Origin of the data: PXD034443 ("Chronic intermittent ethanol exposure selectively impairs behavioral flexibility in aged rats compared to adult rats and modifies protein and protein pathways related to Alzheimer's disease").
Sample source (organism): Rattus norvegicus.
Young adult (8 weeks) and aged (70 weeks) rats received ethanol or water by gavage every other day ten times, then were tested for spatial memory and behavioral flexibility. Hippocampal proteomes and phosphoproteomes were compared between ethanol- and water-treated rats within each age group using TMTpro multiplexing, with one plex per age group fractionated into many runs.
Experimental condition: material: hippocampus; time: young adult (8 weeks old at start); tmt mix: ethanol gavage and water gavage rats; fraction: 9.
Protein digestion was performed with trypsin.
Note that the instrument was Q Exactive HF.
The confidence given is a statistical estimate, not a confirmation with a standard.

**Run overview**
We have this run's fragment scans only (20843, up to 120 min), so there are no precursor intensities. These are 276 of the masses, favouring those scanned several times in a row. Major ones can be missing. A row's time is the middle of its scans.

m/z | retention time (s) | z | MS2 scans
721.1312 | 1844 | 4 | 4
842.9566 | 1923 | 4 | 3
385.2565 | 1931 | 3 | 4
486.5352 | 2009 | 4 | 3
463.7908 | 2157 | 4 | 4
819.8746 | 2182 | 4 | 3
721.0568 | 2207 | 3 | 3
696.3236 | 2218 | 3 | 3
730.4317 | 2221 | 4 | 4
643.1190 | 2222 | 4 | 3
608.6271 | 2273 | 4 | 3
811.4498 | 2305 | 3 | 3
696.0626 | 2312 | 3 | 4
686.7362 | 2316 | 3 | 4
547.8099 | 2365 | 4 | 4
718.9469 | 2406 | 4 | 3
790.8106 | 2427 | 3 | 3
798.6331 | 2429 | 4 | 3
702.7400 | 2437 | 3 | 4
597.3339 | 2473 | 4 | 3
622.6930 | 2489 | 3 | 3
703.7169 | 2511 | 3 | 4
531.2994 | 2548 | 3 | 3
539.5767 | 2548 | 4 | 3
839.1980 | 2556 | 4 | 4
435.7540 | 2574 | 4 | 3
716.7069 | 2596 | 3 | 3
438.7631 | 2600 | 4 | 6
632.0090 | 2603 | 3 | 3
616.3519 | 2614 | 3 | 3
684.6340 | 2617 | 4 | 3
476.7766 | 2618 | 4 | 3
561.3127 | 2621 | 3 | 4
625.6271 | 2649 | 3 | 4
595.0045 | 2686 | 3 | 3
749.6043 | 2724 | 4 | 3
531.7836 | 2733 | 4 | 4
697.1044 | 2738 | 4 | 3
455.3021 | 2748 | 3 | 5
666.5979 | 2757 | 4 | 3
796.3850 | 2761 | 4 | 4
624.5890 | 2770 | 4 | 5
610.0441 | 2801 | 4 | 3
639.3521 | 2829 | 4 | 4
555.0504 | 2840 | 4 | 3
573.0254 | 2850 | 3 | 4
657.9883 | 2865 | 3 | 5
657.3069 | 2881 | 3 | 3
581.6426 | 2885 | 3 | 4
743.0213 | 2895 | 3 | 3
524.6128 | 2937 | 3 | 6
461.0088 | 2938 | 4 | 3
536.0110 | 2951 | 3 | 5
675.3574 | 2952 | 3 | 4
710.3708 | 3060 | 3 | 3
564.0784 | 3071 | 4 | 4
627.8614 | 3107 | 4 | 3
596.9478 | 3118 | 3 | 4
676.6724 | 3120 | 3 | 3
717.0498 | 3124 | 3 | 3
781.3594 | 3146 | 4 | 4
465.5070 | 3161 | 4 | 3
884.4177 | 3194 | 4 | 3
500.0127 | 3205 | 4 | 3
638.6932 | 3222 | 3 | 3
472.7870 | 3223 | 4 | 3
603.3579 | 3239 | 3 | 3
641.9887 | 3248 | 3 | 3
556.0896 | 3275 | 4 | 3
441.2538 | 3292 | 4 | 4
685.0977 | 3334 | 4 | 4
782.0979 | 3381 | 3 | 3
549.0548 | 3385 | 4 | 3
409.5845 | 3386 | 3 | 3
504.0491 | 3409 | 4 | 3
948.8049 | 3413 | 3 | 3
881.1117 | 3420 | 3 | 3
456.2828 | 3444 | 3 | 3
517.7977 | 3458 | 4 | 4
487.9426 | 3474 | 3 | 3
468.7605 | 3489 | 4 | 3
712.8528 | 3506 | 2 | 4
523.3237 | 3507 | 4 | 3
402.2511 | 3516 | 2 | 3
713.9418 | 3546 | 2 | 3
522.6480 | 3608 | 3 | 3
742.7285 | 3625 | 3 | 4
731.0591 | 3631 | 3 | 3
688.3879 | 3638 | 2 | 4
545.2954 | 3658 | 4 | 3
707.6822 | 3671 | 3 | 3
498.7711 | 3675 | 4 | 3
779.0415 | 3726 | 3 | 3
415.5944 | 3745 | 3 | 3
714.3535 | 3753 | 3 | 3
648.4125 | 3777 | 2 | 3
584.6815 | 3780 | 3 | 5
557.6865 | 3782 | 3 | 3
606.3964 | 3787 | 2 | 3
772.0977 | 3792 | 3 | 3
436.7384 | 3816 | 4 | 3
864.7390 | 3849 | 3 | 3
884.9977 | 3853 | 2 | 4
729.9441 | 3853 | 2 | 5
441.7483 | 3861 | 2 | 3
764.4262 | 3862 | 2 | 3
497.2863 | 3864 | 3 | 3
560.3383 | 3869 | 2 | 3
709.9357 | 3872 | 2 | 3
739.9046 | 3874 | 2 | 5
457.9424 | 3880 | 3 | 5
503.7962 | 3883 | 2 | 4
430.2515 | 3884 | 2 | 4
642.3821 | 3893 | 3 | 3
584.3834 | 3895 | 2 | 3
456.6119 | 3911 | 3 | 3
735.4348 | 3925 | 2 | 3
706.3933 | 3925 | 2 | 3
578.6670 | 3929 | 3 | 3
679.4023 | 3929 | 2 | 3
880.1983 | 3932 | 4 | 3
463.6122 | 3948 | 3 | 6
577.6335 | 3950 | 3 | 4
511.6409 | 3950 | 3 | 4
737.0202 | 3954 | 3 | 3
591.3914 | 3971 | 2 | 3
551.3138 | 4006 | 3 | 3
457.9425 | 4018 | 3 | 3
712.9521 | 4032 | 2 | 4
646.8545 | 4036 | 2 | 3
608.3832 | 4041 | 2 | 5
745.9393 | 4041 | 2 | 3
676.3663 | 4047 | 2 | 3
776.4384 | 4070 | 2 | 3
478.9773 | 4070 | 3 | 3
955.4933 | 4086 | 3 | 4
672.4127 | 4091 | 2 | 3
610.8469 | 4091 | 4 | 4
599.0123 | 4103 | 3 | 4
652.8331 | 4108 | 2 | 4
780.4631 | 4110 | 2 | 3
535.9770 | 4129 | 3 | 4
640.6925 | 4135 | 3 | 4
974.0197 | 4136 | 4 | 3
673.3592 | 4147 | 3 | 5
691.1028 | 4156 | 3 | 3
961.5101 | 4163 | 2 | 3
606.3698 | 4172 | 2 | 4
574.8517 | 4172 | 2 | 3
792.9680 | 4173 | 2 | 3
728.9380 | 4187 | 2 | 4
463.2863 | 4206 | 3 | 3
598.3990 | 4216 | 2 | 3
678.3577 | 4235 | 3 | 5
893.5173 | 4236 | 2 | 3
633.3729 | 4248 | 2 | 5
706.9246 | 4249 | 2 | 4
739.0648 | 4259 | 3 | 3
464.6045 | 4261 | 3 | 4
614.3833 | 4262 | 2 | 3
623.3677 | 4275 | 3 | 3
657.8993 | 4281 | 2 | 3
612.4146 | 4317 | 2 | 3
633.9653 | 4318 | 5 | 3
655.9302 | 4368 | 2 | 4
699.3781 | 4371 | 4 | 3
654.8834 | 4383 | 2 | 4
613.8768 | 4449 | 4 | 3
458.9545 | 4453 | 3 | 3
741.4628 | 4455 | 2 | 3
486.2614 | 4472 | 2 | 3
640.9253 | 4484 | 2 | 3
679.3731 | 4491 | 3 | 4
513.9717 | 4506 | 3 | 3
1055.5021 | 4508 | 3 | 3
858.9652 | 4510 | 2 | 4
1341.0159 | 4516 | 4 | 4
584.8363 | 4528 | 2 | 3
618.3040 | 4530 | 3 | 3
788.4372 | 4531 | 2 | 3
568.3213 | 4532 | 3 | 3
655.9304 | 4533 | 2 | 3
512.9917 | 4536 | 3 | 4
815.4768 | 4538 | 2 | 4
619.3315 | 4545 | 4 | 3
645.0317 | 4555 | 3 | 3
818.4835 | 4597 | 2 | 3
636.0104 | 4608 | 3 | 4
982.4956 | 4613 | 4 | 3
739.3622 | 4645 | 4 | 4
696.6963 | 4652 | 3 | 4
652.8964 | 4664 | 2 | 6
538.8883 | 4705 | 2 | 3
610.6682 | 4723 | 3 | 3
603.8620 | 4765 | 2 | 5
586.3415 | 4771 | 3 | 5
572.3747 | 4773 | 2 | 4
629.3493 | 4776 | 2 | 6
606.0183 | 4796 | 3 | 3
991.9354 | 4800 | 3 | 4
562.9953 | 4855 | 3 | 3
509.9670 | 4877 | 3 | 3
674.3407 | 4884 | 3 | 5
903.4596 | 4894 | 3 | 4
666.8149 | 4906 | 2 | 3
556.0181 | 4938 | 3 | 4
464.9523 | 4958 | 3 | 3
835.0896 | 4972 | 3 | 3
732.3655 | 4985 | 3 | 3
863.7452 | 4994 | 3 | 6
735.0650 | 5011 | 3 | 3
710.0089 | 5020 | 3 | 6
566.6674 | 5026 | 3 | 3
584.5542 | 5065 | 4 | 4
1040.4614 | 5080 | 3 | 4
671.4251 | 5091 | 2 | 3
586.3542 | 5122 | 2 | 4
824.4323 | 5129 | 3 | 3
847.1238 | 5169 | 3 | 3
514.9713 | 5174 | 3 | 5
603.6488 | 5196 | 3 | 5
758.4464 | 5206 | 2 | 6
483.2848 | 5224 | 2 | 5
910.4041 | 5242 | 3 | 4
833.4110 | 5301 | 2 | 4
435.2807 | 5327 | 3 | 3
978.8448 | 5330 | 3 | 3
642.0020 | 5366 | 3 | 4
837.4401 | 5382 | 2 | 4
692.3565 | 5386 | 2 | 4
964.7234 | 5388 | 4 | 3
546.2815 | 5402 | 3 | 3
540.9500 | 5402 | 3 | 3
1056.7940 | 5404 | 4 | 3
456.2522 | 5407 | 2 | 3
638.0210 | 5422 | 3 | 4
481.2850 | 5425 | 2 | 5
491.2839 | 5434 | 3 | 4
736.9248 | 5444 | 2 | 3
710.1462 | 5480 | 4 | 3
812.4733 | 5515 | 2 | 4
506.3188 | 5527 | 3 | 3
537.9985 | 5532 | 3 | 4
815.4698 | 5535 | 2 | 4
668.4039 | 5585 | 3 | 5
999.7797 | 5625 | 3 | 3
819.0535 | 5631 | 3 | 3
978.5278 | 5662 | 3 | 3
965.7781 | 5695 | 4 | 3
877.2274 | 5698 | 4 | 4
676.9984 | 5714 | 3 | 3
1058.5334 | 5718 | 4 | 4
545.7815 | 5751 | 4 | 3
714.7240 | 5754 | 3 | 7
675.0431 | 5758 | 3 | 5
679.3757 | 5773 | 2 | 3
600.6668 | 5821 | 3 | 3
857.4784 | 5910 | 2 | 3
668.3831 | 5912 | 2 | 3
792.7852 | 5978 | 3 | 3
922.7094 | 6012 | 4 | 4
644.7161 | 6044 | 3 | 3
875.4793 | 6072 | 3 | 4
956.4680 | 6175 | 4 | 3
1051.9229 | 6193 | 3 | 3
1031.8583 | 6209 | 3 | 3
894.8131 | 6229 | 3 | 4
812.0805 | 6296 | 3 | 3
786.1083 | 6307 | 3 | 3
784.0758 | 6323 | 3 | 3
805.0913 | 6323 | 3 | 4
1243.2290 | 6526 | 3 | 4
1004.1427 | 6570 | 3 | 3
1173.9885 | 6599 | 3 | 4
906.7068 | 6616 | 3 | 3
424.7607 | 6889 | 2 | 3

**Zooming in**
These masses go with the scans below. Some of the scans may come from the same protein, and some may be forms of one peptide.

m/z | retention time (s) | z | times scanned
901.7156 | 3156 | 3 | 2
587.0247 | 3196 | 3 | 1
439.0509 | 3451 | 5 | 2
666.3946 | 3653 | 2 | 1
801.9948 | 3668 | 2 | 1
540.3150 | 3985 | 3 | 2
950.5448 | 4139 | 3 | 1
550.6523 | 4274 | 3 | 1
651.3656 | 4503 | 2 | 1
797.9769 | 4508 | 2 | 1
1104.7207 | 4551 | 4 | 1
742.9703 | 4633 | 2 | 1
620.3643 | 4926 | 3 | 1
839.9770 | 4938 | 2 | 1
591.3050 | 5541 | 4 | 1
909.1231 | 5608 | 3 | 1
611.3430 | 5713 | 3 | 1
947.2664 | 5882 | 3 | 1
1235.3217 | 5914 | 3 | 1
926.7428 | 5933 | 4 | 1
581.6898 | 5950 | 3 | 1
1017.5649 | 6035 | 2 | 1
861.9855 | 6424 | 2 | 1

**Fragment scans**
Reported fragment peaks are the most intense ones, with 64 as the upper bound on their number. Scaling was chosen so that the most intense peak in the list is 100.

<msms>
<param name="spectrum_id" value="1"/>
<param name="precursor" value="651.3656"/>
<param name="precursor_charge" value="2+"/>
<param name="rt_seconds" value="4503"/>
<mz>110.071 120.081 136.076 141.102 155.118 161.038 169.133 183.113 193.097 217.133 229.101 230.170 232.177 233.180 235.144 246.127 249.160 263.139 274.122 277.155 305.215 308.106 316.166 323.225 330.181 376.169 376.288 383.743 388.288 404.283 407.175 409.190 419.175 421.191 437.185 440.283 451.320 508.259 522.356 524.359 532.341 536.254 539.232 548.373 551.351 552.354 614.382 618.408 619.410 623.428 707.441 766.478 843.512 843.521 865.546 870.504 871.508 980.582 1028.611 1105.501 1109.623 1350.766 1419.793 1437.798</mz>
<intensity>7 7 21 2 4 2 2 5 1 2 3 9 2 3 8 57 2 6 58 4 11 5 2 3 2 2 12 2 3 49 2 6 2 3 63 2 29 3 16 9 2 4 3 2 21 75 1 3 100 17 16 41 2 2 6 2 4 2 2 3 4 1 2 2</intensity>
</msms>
Best candidate: C[Carbamidomethyl]LYVFPAK[TMTpro] [confident, 99%]
Peak assignments: 451.320 y1; 522.356 y2; 619.410 y3; 766.478 y4; 383.743 y4 2+; 865.546 y5; 1028.611 y6; 274.122 b2; 437.185 b3; 536.254 b4; 419.175 b3-H2O; 246.127 a2; 409.190 a3; 508.259 a4; 235.144 int YV-CO; 249.160 int LY-CO; 263.139 int YV; 277.155 int LY; 316.166 int FPA; 120.081 immonium F; 136.076 immonium Y; 305.215 intact tag

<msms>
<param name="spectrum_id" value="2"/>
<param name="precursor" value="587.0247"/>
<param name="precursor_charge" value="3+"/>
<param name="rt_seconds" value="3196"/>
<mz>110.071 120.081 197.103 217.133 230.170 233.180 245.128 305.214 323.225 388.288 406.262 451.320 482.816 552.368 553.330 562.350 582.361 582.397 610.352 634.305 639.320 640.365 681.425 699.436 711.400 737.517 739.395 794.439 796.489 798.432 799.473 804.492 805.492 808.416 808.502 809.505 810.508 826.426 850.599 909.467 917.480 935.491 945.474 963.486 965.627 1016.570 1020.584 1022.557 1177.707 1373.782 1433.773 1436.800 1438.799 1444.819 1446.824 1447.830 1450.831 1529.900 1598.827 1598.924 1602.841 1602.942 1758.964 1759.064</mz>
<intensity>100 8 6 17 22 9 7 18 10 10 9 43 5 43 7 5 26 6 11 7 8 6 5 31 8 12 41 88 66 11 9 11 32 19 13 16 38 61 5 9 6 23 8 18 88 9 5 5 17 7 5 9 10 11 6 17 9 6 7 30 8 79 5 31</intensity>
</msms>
Best candidate: [TMTpro]-K[TMTpro]IDPN[Deamidated]MK[TMTpro] [fairly confident, 95%]
Peak assignments: 451.320 y1; 582.361 y2; 794.439 y4; 909.467 y5; 1022.557 y6; 737.517 b1; 850.599 b2; 965.627 b3; 1177.707 b5; 1759.064 parent; 305.214 intact tag

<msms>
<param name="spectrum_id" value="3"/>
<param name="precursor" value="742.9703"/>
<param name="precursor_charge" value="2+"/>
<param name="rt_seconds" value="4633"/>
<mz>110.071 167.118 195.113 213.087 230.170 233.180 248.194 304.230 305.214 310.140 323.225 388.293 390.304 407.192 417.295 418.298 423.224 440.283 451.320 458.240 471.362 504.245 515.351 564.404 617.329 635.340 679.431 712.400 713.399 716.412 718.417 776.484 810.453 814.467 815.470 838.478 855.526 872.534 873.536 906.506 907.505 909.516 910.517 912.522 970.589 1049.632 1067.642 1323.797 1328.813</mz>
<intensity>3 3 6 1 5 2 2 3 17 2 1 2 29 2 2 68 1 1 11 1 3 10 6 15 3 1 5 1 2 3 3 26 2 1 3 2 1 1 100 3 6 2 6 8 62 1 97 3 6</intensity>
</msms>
Best candidate: [TMTpro]-LPPPPDIK[TMTpro] [confident, 99%]
Peak assignments: 451.320 y1; 564.404 y2; 679.431 y3; 776.484 y4; 873.536 y5; 970.589 y6; 1067.642 y7; 418.298 b1; 515.351 b2; 855.526 y5-H2O; 1049.632 y7-H2O; 390.304 a1; 167.118 int PP-CO; 195.113 int PP; 213.087 int PD; 310.140 int PPD; 407.192 int PPPD; 423.224 int PPDI; 504.245 int PPPPD; 617.329 int PPPPDI; 305.214 intact tag

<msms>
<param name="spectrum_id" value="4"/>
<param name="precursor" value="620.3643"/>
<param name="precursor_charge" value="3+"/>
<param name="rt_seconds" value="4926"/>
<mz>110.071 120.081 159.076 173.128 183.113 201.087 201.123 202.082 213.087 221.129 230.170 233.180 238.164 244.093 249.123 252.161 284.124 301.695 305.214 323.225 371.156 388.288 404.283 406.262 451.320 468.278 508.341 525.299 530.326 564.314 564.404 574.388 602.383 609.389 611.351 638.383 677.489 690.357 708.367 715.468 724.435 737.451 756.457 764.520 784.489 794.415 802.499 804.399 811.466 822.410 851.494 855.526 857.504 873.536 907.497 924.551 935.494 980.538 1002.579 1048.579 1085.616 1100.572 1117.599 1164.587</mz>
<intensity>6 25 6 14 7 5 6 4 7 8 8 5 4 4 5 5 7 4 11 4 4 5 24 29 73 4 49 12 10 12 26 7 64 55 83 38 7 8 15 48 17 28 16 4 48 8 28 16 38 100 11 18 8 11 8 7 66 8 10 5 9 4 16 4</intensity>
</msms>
Best candidate: [TMTpro]-TPVLSAETFTGK[TMTpro] [confident, 99%]
Peak assignments: 451.320 y1; 508.341 y2; 609.389 y3; 756.457 y4; 857.504 y5; 406.262 b1; 602.383 b3; 715.468 b4; 802.499 b5; 873.536 b6; 1002.579 b7; 784.489 b5-H2O; 855.526 b6-H2O; 1085.616 b8-H2O; 574.388 a3; 159.076 int SA; 173.128 int LS-CO; 183.113 int LS-H2O; 201.087 int AE; 201.123 int LS; 221.129 int TF-CO; 249.123 int TF; 468.278 int PVLSA; 120.081 immonium F; 305.214 intact tag

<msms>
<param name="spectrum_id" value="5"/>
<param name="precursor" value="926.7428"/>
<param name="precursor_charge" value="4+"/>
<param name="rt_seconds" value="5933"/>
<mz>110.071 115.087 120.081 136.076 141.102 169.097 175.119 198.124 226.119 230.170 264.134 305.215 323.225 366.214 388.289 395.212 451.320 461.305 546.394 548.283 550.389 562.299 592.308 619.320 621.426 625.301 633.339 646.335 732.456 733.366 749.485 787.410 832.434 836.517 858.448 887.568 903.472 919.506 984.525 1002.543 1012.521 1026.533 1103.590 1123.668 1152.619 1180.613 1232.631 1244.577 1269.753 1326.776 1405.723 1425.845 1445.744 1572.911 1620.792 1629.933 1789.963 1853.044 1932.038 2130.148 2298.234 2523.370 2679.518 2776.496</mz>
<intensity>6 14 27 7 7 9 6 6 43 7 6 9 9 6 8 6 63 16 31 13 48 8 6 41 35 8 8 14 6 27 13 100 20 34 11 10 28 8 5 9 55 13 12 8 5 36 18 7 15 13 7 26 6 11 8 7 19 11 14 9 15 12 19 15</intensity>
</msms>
Best candidate: LK[TMTpro]PPFPADVGVFGC[Carbamidomethyl]PTTVANVETVAVSPTIC[Carbamidomethyl]R [confident, 99%]
Peak assignments: 175.119 y1; 646.335 y5; 733.366 y6; 832.434 y7; 903.472 y8; 1002.543 y9; 1103.590 y10; 1232.631 y11; 1445.744 y13; 546.394 b2; 887.568 b5; 1269.753 b9; 1326.776 b10; 1425.845 b11; 1572.911 b12; 1629.933 b13; 1789.963 b14; 984.525 y9-H2O; 625.301 int PPFPAD; 120.081 immonium F; 305.215 intact tag

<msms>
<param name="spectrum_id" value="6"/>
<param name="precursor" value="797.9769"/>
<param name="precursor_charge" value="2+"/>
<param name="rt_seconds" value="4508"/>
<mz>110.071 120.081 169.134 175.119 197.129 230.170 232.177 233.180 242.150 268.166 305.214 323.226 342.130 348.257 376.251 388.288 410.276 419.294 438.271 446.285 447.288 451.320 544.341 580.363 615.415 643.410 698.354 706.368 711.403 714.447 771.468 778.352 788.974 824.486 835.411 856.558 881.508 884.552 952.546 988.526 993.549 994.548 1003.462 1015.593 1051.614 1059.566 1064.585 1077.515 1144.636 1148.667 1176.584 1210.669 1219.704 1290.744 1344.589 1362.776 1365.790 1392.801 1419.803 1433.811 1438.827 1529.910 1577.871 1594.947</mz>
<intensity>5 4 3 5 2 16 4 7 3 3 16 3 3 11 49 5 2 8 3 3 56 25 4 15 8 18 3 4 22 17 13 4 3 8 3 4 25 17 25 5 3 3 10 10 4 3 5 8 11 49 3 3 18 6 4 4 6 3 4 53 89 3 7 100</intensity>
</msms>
Best candidate: [TMTpro]-AAPVAGLMEK[TMTpro] [confident, 99%]
Peak assignments: 451.320 y1; 580.363 y2; 711.403 y3; 824.486 y4; 881.508 y5; 952.546 y6; 1051.614 y7; 1148.667 y8; 1219.704 y9; 376.251 b1; 447.288 b2; 544.341 b3; 643.410 b4; 714.447 b5; 771.468 b6; 884.552 b7; 1015.593 b8; 1144.636 b9; 348.257 a1; 419.294 a2; 615.415 a4; 856.558 a7; 788.974 parent-H2O 2+; 1594.947 parent; 169.134 int PV-CO; 197.129 int PV; 242.150 int AGL; 268.166 int APV; 438.271 int PVAGL; 305.214 intact tag

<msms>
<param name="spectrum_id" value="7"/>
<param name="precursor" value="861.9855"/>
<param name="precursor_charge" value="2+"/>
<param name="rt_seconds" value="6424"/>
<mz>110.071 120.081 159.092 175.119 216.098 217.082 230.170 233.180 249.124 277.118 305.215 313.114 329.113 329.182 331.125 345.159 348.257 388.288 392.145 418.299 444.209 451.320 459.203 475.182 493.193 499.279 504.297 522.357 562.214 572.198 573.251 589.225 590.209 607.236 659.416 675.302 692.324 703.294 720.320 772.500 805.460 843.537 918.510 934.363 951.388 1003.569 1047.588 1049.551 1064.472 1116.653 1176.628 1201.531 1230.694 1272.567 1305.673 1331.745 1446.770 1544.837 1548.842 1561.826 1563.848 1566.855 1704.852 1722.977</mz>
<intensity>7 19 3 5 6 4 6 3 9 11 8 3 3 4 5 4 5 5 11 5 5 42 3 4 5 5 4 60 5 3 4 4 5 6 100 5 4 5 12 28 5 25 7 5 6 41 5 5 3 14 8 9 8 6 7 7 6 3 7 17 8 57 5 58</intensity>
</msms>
Best candidate: [TMTpro]-LEELEMLVSSLR [fairly confident, 90%]
Peak assignments: 175.119 y1; 805.460 y7; 1047.588 y9; 1176.628 y10; 1305.673 y11; 418.299 b1; 918.510 b5; 1049.551 b6; 1548.842 b11; 305.215 intact tag

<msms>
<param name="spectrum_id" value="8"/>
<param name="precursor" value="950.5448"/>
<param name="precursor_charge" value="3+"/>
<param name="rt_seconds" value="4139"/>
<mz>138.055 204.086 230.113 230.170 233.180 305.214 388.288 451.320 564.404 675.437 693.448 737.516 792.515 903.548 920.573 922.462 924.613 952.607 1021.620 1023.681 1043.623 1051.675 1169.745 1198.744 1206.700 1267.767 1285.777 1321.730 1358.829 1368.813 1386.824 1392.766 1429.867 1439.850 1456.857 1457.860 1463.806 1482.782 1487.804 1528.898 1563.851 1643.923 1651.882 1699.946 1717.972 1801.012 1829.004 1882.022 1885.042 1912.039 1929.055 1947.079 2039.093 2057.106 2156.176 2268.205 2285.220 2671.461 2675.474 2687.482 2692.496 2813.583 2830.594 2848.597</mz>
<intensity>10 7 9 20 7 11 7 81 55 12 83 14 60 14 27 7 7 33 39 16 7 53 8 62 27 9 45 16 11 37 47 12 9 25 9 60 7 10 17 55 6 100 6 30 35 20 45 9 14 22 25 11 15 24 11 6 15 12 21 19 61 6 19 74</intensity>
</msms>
Best candidate: [TMTpro]-K[TMTpro]SQVFSTAADGQTQVEIK[TMTpro] [confident, 99%]
Peak assignments: 451.320 y1; 564.404 y2; 693.448 y3; 792.515 y4; 920.573 y5; 1021.620 y6; 1206.700 y8; 1321.730 y9; 1392.766 y10; 1463.806 y11; 1651.882 y13; 737.516 b1; 952.607 b3; 1051.675 b4; 1198.744 b5; 1285.777 b6; 1386.824 b7; 1457.860 b8; 1528.898 b9; 1643.923 b10; 1829.004 b12; 675.437 y3-H2O; 903.548 y5-NH3; 1267.767 b6-H2O; 1368.813 b7-H2O; 1439.850 b8-H2O; 1912.039 b13-H2O; 2268.205 b16-H2O; 924.613 a3; 1023.681 a4; 1358.829 a7; 1429.867 a8; 1801.012 a12; 230.113 int QT; 305.214 intact tag

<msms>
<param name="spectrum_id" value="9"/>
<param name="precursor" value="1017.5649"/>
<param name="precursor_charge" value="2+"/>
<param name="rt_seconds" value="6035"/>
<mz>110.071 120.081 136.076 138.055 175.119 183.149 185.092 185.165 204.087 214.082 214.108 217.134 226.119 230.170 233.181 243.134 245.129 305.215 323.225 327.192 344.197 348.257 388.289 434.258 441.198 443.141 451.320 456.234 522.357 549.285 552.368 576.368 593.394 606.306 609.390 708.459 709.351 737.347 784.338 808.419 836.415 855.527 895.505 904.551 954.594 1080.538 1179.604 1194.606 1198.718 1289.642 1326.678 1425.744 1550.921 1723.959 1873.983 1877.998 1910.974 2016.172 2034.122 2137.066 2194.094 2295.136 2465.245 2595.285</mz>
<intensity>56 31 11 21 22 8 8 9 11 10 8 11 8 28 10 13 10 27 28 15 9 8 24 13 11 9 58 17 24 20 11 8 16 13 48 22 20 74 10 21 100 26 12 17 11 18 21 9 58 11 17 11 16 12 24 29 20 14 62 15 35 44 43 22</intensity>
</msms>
Best candidate: [TMTpro]-EDGMVPFVFVGTK[TMTpro] [confident, 99%]
Peak assignments: 451.320 y1; 552.368 y2; 609.390 y3; 708.459 y4; 855.527 y5; 954.594 y6; 1198.718 y8; 434.258 b1; 549.285 b2; 606.306 b3; 737.347 b4; 836.415 b5; 1080.538 b7; 1179.604 b8; 1326.678 b9; 1425.744 b10; 709.351 a4; 808.419 a5; 2034.122 parent; 344.197 int VPF; 120.081 immonium F; 305.215 intact tag

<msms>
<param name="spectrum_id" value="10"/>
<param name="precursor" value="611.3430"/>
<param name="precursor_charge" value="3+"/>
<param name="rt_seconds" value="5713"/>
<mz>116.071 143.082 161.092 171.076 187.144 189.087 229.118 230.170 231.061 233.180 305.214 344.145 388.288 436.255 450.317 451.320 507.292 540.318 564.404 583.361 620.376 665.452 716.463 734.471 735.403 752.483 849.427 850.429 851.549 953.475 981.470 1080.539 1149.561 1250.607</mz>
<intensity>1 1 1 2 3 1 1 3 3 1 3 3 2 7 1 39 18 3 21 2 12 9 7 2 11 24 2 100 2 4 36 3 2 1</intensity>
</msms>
Best candidate: [TMTpro]-MALDDMVSTLK[TMTpro] [confident, 99%]
Peak assignments: 451.320 y1; 564.404 y2; 665.452 y3; 752.483 y4; 851.549 y5; 436.255 b1; 507.292 b2; 620.376 b3; 735.403 b4; 850.429 b5; 981.470 b6; 1080.539 b7; 734.471 y4-H2O; 1149.561 b8-H2O; 1250.607 b9-H2O; 953.475 a6; 161.092 int ST-CO; 171.076 int ST-H2O; 189.087 int ST; 229.118 int LD; 231.061 int DD; 344.145 int LDD; 305.214 intact tag

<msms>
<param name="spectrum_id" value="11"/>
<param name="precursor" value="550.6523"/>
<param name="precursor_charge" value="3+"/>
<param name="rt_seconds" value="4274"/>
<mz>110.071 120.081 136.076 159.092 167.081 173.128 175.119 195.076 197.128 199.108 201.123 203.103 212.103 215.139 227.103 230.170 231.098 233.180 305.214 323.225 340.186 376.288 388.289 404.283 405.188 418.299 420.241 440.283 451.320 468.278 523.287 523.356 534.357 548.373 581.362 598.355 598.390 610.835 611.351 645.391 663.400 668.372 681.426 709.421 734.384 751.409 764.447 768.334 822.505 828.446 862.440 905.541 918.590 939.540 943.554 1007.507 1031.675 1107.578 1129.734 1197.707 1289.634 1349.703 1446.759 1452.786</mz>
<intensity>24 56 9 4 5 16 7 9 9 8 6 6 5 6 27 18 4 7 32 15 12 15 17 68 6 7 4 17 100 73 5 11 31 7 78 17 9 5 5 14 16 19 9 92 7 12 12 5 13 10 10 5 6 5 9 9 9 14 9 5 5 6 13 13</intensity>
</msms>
Best candidate: [TMTpro]-YIQLTEM[Oxidation]K[TMTpro] [confident, 99%]
Peak assignments: 451.320 y1; 598.355 y2; 828.446 y4; 468.278 b1; 581.362 b2; 709.421 b3; 822.505 b4; 534.357 y2-CH4SO; 663.400 y3-CH4SO; 764.447 y4-CH4SO; 905.541 b5-H2O; 440.283 a1; 681.426 a3; 136.076 immonium Y; 305.214 intact tag

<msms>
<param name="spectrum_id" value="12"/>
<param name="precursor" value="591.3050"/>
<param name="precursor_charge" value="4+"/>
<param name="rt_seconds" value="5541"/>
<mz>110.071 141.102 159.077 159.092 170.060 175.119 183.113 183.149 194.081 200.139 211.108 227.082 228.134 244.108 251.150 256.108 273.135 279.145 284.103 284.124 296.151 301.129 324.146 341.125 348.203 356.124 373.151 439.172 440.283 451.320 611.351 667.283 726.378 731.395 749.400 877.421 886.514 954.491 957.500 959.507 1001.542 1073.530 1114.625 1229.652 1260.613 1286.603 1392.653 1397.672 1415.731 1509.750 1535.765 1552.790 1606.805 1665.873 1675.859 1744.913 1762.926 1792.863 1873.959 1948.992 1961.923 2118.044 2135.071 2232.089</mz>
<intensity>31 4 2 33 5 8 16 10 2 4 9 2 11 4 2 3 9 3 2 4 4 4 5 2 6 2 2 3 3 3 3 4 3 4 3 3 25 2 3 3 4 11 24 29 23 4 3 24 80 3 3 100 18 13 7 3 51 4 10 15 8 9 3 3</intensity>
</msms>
Best candidate: [TMTpro]-LNWGEPIHWDLDMYIR [fairly confident, 85%]
Peak assignments: 175.119 y1; 1001.542 b6; 1114.625 b7; 1552.790 b10; 1665.873 b11; 1535.765 b10-NH3; 284.124 int GEP; 348.203 int PIH; 373.151 int WGE; 439.172 int HWD; 110.071 immonium H; 159.092 immonium W

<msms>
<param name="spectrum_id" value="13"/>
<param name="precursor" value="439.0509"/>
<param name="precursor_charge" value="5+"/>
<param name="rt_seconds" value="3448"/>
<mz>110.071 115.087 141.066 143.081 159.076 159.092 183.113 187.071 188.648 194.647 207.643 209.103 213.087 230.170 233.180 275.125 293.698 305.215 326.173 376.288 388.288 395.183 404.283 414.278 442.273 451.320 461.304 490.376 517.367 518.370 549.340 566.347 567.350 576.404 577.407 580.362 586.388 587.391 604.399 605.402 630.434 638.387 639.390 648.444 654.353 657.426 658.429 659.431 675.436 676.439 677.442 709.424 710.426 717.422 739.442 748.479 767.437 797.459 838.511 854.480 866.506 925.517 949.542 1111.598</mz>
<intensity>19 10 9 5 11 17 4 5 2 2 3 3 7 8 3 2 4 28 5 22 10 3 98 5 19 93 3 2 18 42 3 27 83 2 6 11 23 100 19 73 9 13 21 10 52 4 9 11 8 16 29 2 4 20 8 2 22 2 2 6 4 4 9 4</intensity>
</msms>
Best candidate: [TMTpro]-HPDLVTLWAHHEK[TMTpro] [confident, 99%]
Peak assignments: 451.320 y1; 580.362 y2; 717.422 y3; 854.480 y4; 925.517 y5; 1111.598 y6; 442.273 b1; 654.353 b3; 767.437 b4; 866.506 b5; 949.542 b6-H2O; 414.278 a1; 739.442 a4; 838.511 a5; 326.173 int PDL; 395.183 int WAH; 110.071 immonium H; 159.092 immonium W; 305.215 intact tag

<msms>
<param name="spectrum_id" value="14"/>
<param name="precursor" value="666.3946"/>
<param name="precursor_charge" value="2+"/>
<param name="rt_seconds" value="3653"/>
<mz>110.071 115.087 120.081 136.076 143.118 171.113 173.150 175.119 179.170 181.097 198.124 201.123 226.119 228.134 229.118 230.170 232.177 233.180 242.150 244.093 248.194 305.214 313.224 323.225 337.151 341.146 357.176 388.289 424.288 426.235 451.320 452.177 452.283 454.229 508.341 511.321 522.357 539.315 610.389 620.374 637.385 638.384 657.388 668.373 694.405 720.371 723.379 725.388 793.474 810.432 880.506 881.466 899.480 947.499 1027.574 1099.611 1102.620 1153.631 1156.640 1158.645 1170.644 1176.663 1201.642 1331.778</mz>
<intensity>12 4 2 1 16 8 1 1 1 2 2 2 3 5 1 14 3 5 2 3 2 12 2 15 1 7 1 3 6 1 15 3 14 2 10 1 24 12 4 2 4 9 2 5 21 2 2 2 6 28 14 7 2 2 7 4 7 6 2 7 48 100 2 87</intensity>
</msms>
Best candidate: [TMTpro]-FSVGDAK[TMTpro] [confident, 99%]
Peak assignments: 451.320 y1; 522.357 y2; 637.385 y3; 694.405 y4; 793.474 y5; 880.506 y6; 452.283 b1; 539.315 b2; 638.384 b3; 810.432 b5; 881.466 b6; 620.374 b3-H2O; 424.288 a1; 511.321 a2; 610.389 a3; 657.388 parent-H2O 2+; 1331.778 parent; 244.093 int GDA; 120.081 immonium F; 305.214 intact tag

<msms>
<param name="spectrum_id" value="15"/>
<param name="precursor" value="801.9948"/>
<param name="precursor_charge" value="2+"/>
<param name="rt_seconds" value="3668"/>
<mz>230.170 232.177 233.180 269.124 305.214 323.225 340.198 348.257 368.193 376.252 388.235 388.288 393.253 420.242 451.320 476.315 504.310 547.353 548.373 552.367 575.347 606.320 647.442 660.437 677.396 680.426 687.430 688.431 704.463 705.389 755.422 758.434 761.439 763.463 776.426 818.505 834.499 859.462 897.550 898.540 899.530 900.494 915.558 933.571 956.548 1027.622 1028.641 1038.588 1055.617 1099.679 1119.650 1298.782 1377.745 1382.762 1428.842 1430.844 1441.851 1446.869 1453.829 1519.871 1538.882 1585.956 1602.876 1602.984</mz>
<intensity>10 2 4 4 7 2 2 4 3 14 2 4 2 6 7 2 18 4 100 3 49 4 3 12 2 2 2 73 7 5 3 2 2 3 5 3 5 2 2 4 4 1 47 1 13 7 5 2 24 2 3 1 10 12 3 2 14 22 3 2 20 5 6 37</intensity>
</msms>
Best candidate: [TMTpro]-AQALPNGVPK[TMTpro] [confident, 99%]
Peak assignments: 451.320 y1; 548.373 y2; 647.442 y3; 704.463 y4; 818.505 y5; 915.558 y6; 1028.641 y7; 1099.679 y8; 376.252 b1; 504.310 b2; 575.347 b3; 688.431 b4; 899.530 b6; 956.548 b7; 1055.617 b8; 687.430 y4-NH3; 898.540 y6-NH3; 1038.588 b8-NH3; 348.257 a1; 476.315 a2; 547.353 a3; 660.437 a4; 1027.622 a8; 1602.984 parent; 269.124 int PNG; 368.193 int PNGV; 305.214 intact tag

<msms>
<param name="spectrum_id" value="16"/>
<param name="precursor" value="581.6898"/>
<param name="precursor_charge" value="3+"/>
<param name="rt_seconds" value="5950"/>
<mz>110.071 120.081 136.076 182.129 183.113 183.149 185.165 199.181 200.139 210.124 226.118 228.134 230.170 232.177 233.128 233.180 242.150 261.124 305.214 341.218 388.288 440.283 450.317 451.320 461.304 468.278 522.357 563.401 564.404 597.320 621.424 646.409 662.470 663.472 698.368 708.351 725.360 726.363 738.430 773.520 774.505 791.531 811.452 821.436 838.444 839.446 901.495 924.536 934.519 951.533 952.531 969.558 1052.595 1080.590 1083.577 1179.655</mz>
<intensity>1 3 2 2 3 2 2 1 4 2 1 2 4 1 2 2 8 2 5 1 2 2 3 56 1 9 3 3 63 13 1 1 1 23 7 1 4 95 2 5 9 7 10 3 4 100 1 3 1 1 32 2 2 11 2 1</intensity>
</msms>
Best candidate: [TMTpro]-YEELLQVIK[TMTpro] [confident, 99%]
Peak assignments: 451.320 y1; 564.404 y2; 663.472 y3; 791.531 y4; 468.278 b1; 597.320 b2; 726.363 b3; 839.446 b4; 952.531 b5; 1080.590 b6; 1179.655 b7; 773.520 y4-H2O; 774.505 y4-NH3; 708.351 b3-H2O; 821.436 b4-H2O; 934.519 b5-H2O; 440.283 a1; 698.368 a3; 811.452 a4; 924.536 a5; 1052.595 a6; 200.139 int QV-CO; 228.134 int QV; 242.150 int LQ; 341.218 int LQV; 136.076 immonium Y; 305.214 intact tag

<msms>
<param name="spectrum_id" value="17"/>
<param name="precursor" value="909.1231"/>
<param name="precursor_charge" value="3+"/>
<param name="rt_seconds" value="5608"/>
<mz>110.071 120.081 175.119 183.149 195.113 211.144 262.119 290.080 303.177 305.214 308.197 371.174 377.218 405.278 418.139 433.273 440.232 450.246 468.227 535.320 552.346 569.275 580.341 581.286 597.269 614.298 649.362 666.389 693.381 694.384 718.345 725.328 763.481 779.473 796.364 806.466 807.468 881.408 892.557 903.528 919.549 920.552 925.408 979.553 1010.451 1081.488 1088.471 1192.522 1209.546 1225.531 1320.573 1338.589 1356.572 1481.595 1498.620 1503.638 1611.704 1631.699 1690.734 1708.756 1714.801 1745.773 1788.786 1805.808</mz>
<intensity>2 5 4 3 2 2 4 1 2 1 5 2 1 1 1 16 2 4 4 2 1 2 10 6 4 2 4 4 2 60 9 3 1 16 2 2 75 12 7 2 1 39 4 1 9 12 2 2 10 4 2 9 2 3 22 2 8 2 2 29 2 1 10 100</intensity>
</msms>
Best candidate: [TMTpro]-QFNLIPPIC[Carbamidomethyl]EQAEYHMFQR [confident, 99%]
Peak assignments: 175.119 y1; 303.177 y2; 450.246 y3; 581.286 y4; 718.345 y5; 881.408 y6; 1010.451 y7; 1081.488 y8; 1209.546 y9; 1338.589 y10; 1498.620 y11; 1611.704 y12; 1708.756 y13; 1805.808 y14; 433.273 b1; 580.341 b2; 694.384 b3; 807.468 b4; 920.552 b5; 1192.522 y9-NH3; 1320.573 y10-H2O; 1481.595 y11-NH3; 1690.734 y13-H2O; 1788.786 y14-NH3; 903.528 b5-NH3; 405.278 a1; 552.346 a2; 666.389 a3; 779.473 a4; 892.557 a5; 183.149 int IP-CO; 195.113 int PP; 211.144 int IP; 262.119 int FN; 290.080 int C[Carbamidomethyl]E; 308.197 int IPP; 371.174 int PIC[Carbamidomethyl]; 418.139 int C[Carbamidomethyl]EQ; 468.227 int PPIC[Carbamidomethyl]; 597.269 int PPIC[Carbamidomethyl]E; 725.328 int PPIC[Carbamidomethyl]EQ; 110.071 immonium H; 120.081 immonium F; 305.214 intact tag

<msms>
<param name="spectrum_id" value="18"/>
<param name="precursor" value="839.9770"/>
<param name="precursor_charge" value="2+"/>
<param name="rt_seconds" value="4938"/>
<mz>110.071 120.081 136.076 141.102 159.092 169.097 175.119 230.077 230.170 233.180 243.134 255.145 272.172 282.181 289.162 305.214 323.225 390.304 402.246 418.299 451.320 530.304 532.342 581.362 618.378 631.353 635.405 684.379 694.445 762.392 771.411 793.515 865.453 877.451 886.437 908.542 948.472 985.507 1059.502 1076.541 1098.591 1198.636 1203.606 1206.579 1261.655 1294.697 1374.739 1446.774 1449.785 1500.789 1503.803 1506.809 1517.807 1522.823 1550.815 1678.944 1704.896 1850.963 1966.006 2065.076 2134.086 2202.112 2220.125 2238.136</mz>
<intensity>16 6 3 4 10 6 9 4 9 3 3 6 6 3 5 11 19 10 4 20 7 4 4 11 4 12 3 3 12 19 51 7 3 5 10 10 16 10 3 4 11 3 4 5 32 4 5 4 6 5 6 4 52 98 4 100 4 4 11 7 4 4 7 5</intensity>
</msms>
Best candidate: [TMTpro]-IYLVDSGGANLPR [confident, 99%]
Peak assignments: 175.119 y1; 272.172 y2; 684.379 y7; 771.411 y8; 886.437 y9; 985.507 y10; 1098.591 y11; 1261.655 y12; 418.299 b1; 581.362 b2; 694.445 b3; 793.515 b4; 908.542 b5; 1294.697 b10; 255.145 y2-NH3; 390.304 a1; 1678.944 parent; 136.076 immonium Y; 305.214 intact tag

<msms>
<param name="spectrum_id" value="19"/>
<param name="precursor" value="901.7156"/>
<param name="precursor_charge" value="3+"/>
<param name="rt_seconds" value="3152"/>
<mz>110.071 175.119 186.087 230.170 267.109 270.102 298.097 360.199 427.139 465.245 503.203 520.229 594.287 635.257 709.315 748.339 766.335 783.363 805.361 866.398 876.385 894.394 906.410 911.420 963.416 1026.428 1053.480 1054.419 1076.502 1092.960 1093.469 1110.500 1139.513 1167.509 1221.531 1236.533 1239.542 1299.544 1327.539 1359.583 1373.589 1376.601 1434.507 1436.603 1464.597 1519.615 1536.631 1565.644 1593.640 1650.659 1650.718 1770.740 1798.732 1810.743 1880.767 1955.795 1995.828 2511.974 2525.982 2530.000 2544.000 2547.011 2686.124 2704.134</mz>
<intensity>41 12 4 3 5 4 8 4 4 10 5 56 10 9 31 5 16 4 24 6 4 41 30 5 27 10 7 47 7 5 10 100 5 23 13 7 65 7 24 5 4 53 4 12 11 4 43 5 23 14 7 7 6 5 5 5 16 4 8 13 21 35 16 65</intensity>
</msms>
Best candidate: [TMTpro]-C[Carbamidomethyl]EDGQC[Carbamidomethyl]IC[Carbamidomethyl]HEGFTGLDC[Carbamidomethyl]GQR [confident, 99%]
Peak assignments: 175.119 y1; 360.199 y3; 520.229 y4; 635.257 y5; 748.339 y6; 805.361 y7; 906.410 y8; 1053.480 y9; 1110.500 y10; 1239.542 y11; 1376.601 y12; 1536.631 y13; 465.245 b1; 594.287 b2; 709.315 b3; 766.335 b4; 894.394 b5; 1054.419 b6; 1167.509 b7; 1327.539 b8; 1464.597 b9; 1593.640 b10; 1650.659 b11; 1955.795 b14; 503.203 y4-NH3; 1093.469 y10-NH3; 1221.531 y11-H2O; 1359.583 y12-NH3; 1519.615 y13-NH3; 876.385 b5-H2O; 1880.767 b13-H2O; 1026.428 b15-NH3 2+; 2511.974 b19-NH3; 866.398 a5; 1139.513 a7; 1299.544 a8; 1436.603 a9; 1565.644 a10; 186.087 int GQ; 267.109 int HE; 270.102 int C[Carbamidomethyl]H-CO; 298.097 int C[Carbamidomethyl]H; 427.139 int C[Carbamidomethyl]HE; 110.071 immonium H

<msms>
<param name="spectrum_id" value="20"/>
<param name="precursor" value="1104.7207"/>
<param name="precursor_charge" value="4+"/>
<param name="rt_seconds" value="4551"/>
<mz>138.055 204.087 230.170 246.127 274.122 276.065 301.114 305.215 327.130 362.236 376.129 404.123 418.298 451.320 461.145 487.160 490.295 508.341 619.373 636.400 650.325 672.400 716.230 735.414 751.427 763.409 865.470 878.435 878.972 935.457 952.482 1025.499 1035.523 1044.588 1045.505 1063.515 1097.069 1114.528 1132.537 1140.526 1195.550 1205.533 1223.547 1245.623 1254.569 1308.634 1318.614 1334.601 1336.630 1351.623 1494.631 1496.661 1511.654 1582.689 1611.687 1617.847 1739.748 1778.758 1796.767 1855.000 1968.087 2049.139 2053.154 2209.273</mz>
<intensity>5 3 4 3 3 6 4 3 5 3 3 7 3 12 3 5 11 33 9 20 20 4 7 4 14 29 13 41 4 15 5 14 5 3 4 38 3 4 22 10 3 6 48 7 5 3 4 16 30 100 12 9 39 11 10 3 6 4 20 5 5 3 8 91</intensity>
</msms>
Best candidate: [TMTpro]-GQC[Carbamidomethyl]LDGQC[Carbamidomethyl]IC[Carbamidomethyl]DQGFTGEDC[Carbamidomethyl]SQLAC[Carbamidomethyl]PNDC[Carbamidomethyl]NDQGK[TMTpro] [confident, 99%]
Peak assignments: 451.320 y1; 508.341 y2; 636.400 y3; 751.427 y4; 865.470 y5; 1025.499 y6; 1140.526 y7; 1254.569 y8; 1351.623 y9; 1511.654 y10; 1582.689 y11; 362.236 b1; 490.295 b2; 650.325 b3; 763.409 b4; 878.435 b5; 935.457 b6; 1063.515 b7; 1223.547 b8; 1336.630 b9; 1496.661 b10; 1611.687 b11; 1739.748 b12; 1796.767 b13; 619.373 y3-NH3; 1334.601 y9-NH3; 1494.631 y10-NH3; 1045.505 b7-H2O; 1205.533 b8-H2O; 1318.614 b9-H2O; 1778.758 b13-H2O; 735.414 a4; 1035.523 a7; 1195.550 a8; 1308.634 a9; 246.127 int C[Carbamidomethyl]L-CO; 274.122 int C[Carbamidomethyl]L; 276.065 int C[Carbamidomethyl]D; 301.114 int DGQ; 327.130 int PND; 376.129 int C[Carbamidomethyl]SQ; 404.123 int C[Carbamidomethyl]DQ; 461.145 int DGQC[Carbamidomethyl]; 487.160 int C[Carbamidomethyl]PND; 716.230 int PNDC[Carbamidomethyl]ND; 305.215 intact tag

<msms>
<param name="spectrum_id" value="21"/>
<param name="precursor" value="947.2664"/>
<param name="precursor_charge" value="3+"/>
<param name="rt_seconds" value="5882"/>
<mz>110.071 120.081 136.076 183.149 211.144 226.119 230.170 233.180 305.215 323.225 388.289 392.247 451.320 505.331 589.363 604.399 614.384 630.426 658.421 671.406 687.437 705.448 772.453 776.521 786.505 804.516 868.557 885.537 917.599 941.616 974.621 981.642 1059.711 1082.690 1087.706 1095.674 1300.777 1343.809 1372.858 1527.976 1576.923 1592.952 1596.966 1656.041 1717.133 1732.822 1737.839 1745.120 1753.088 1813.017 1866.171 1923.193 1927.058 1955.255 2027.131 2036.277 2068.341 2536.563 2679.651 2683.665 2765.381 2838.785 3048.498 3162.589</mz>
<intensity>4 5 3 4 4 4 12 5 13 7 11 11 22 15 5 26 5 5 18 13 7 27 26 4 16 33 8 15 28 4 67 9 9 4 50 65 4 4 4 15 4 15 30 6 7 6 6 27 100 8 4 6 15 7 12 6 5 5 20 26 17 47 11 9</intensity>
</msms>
Best candidate: [TMTpro]-SLVTVLGIPQK[TMTpro]PIITGYK[TMTpro] [confident, 99%]
Peak assignments: 451.320 y1; 614.384 y2; 671.406 y3; 772.453 y4; 885.537 y5; 1095.674 y7; 1527.976 y8; 1656.041 y9; 1753.088 y10; 1866.171 y11; 1923.193 y12; 2036.277 y13; 392.247 b1; 505.331 b2; 604.399 b3; 705.448 b4; 804.516 b5; 917.599 b6; 974.621 b7; 1087.706 b8; 1745.120 b11; 1955.255 b13; 2068.341 b14; 687.437 b4-H2O; 786.505 b5-H2O; 776.521 a5; 1059.711 a8; 1717.133 a11; 183.149 int IP-CO; 211.144 int IP; 226.119 int PQ; 658.421 int PQK[TMTpro]; 868.557 int PQK[TMTpro]PI; 981.642 int PQK[TMTpro]PII; 136.076 immonium Y; 305.215 intact tag

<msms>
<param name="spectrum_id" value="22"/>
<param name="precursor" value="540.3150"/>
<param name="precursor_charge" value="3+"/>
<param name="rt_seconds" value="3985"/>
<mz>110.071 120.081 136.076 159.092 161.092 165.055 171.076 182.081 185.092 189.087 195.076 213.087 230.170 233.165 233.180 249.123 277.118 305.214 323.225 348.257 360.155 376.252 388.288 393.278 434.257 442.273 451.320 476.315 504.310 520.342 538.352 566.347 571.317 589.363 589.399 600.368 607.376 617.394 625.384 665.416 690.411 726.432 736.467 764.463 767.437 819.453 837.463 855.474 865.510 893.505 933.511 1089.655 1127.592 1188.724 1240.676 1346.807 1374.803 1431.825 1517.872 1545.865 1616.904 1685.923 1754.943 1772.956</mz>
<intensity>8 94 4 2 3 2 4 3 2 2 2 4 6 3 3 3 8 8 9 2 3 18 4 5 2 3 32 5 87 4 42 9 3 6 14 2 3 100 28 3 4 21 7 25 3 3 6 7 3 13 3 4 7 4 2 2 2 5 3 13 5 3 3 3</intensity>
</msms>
Best candidate: [TMTpro]-AQLFETSSK[TMTpro] [confident, 99%]
Peak assignments: 451.320 y1; 538.352 y2; 625.384 y3; 726.432 y4; 855.474 y5; 376.252 b1; 504.310 b2; 617.394 b3; 764.463 b4; 893.505 b5; 520.342 y2-H2O; 607.376 y3-H2O; 837.463 y5-H2O; 600.368 b3-NH3; 348.257 a1; 476.315 a2; 589.399 a3; 736.467 a4; 865.510 a5; 161.092 int TS-CO; 171.076 int TS-H2O; 189.087 int TS; 249.123 int FE-CO; 277.118 int FE; 120.081 immonium F; 305.214 intact tag

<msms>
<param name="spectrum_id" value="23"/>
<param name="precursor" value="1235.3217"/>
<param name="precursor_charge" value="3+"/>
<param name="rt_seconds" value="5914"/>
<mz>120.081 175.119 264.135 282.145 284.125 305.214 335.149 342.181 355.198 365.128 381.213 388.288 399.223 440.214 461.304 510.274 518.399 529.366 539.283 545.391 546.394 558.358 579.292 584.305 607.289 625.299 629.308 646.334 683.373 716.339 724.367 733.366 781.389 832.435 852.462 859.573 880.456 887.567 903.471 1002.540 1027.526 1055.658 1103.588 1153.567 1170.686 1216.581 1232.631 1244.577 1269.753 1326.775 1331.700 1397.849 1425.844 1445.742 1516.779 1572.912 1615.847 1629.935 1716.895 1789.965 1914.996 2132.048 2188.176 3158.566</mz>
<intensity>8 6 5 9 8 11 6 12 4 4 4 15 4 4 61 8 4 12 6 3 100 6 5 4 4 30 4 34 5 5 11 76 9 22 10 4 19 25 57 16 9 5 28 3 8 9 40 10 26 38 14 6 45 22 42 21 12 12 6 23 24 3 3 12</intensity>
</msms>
Same neutral mass as scan 5, in a different charge state and at about the same time. The peaks in common include that scan's y5, y6, y7, y8, y9, y10, y11 and y13.
Best candidate: LK[TMTpro]PPFPADVGVFGC[Carbamidomethyl]PTTVANVETVAVSPTIC[Carbamidomethyl]R [confident, 99%]
Peak assignments: 175.119 y1; 335.149 y2; 646.334 y5; 733.366 y6; 832.435 y7; 903.471 y8; 1002.540 y9; 1103.588 y10; 1232.631 y11; 1331.700 y12; 1445.742 y13; 1516.779 y14; 1615.847 y15; 1716.895 y16; 1914.996 y18; 2132.048 y20; 3158.566 y30; 546.394 b2; 887.567 b5; 1055.658 b7; 1170.686 b8; 1269.753 b9; 1326.775 b10; 1425.844 b11; 1572.912 b12; 1629.935 b13; 1789.965 b14; 2188.176 b18; 629.308 y5-NH3; 716.339 y6-NH3; 529.366 b2-NH3; 518.399 a2; 859.573 a5; 1397.849 a11; 284.125 int PAD; 342.181 int PPF; 355.198 int AVSP; 365.128 int FGC[Carbamidomethyl]; 399.223 int PTTV; 440.214 int PADVG; 510.274 int PPFPA; 539.283 int PADVGV; 584.305 int PTTVAN; 625.299 int PPFPAD; 120.081 immonium F; 305.214 intact tag

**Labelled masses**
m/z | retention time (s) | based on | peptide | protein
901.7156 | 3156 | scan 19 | [TMTpro]-C[Carbamidomethyl]EDGQC[Carbamidomethyl]IC[Carbamidomethyl]HEGFTGLDC[Carbamidomethyl]GQR | Tnc
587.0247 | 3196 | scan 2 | [TMTpro]-K[TMTpro]IDPN[Deamidated]MK[TMTpro] | Dync1li1
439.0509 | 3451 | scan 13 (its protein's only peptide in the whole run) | [TMTpro]-HPDLVTLWAHHEK[TMTpro] | Pld2 (rests on one peptide)
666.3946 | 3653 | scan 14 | [TMTpro]-FSVGDAK[TMTpro] | Tnc
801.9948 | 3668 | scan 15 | [TMTpro]-AQALPNGVPK[TMTpro] | Ube2o
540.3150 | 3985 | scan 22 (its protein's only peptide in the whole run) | [TMTpro]-AQLFETSSK[TMTpro] | Rab24 (rests on one peptide)
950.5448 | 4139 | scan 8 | [TMTpro]-K[TMTpro]SQVFSTAADGQTQVEIK[TMTpro] | Hspa9
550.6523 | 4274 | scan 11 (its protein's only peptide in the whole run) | [TMTpro]-YIQLTEM[Oxidation]K[TMTpro] | Ttc9 (rests on one peptide)
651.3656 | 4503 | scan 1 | C[Carbamidomethyl]LYVFPAK[TMTpro] | Ube2o
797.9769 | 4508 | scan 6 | [TMTpro]-AAPVAGLMEK[TMTpro] | Ube2o
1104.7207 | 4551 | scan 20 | [TMTpro]-GQC[Carbamidomethyl]LDGQC[Carbamidomethyl]IC[Carbamidomethyl]DQGFTGEDC[Carbamidomethyl]SQLAC[Carbamidomethyl]PNDC[Carbamidomethyl]NDQGK[TMTpro] | Tnc
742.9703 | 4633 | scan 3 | [TMTpro]-LPPPPDIK[TMTpro] | Fxr1
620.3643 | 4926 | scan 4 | [TMTpro]-TPVLSAETFTGK[TMTpro] | Tnc
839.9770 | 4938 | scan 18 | [TMTpro]-IYLVDSGGANLPR | Mccc2
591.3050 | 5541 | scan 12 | [TMTpro]-LNWGEPIHWDLDMYIR | Ndufb8
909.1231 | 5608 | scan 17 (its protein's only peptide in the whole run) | [TMTpro]-QFNLIPPIC[Carbamidomethyl]EQAEYHMFQR | Kcnab2 (rests on one peptide)
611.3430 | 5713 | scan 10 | [TMTpro]-MALDDMVSTLK[TMTpro] | Cct3
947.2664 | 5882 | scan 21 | [TMTpro]-SLVTVLGIPQK[TMTpro]PIITGYK[TMTpro] | Cadm3
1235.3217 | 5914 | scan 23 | LK[TMTpro]PPFPADVGVFGC[Carbamidomethyl]PTTVANVETVAVSPTIC[Carbamidomethyl]R | Ndufv1
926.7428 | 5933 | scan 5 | LK[TMTpro]PPFPADVGVFGC[Carbamidomethyl]PTTVANVETVAVSPTIC[Carbamidomethyl]R | Ndufv1
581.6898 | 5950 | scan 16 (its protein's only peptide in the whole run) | [TMTpro]-YEELLQVIK[TMTpro] | Coq7 (rests on one peptide)
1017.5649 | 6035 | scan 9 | [TMTpro]-EDGMVPFVFVGTK[TMTpro] | Fxr1
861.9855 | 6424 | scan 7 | [TMTpro]-LEELEMLVSSLR | Tnc

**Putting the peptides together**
- Scans 1, 6 and 15: 3 peptides of (E3-independent) E2 ubiquitin-conjugating enzyme (Ube2o, A0A8I6A0W6). These scans cover residues 351-358, 792-801 and 1155-1164 of its 1291 residues.
- Scans 3 and 9: 2 peptides of RNA-binding protein FXR1 (Fxr1, Q5XI81). These scans cover residues 49-56 and 329-341 of its 568 residues.
- Scans 4, 7, 14, 19 and 20: 5 peptides of Tenascin (Tnc, A0A8I6ARC1). These scans cover residues 126-137, 198-230, 573-592, 1153-1164 and 2091-2097 of its 2202 residues.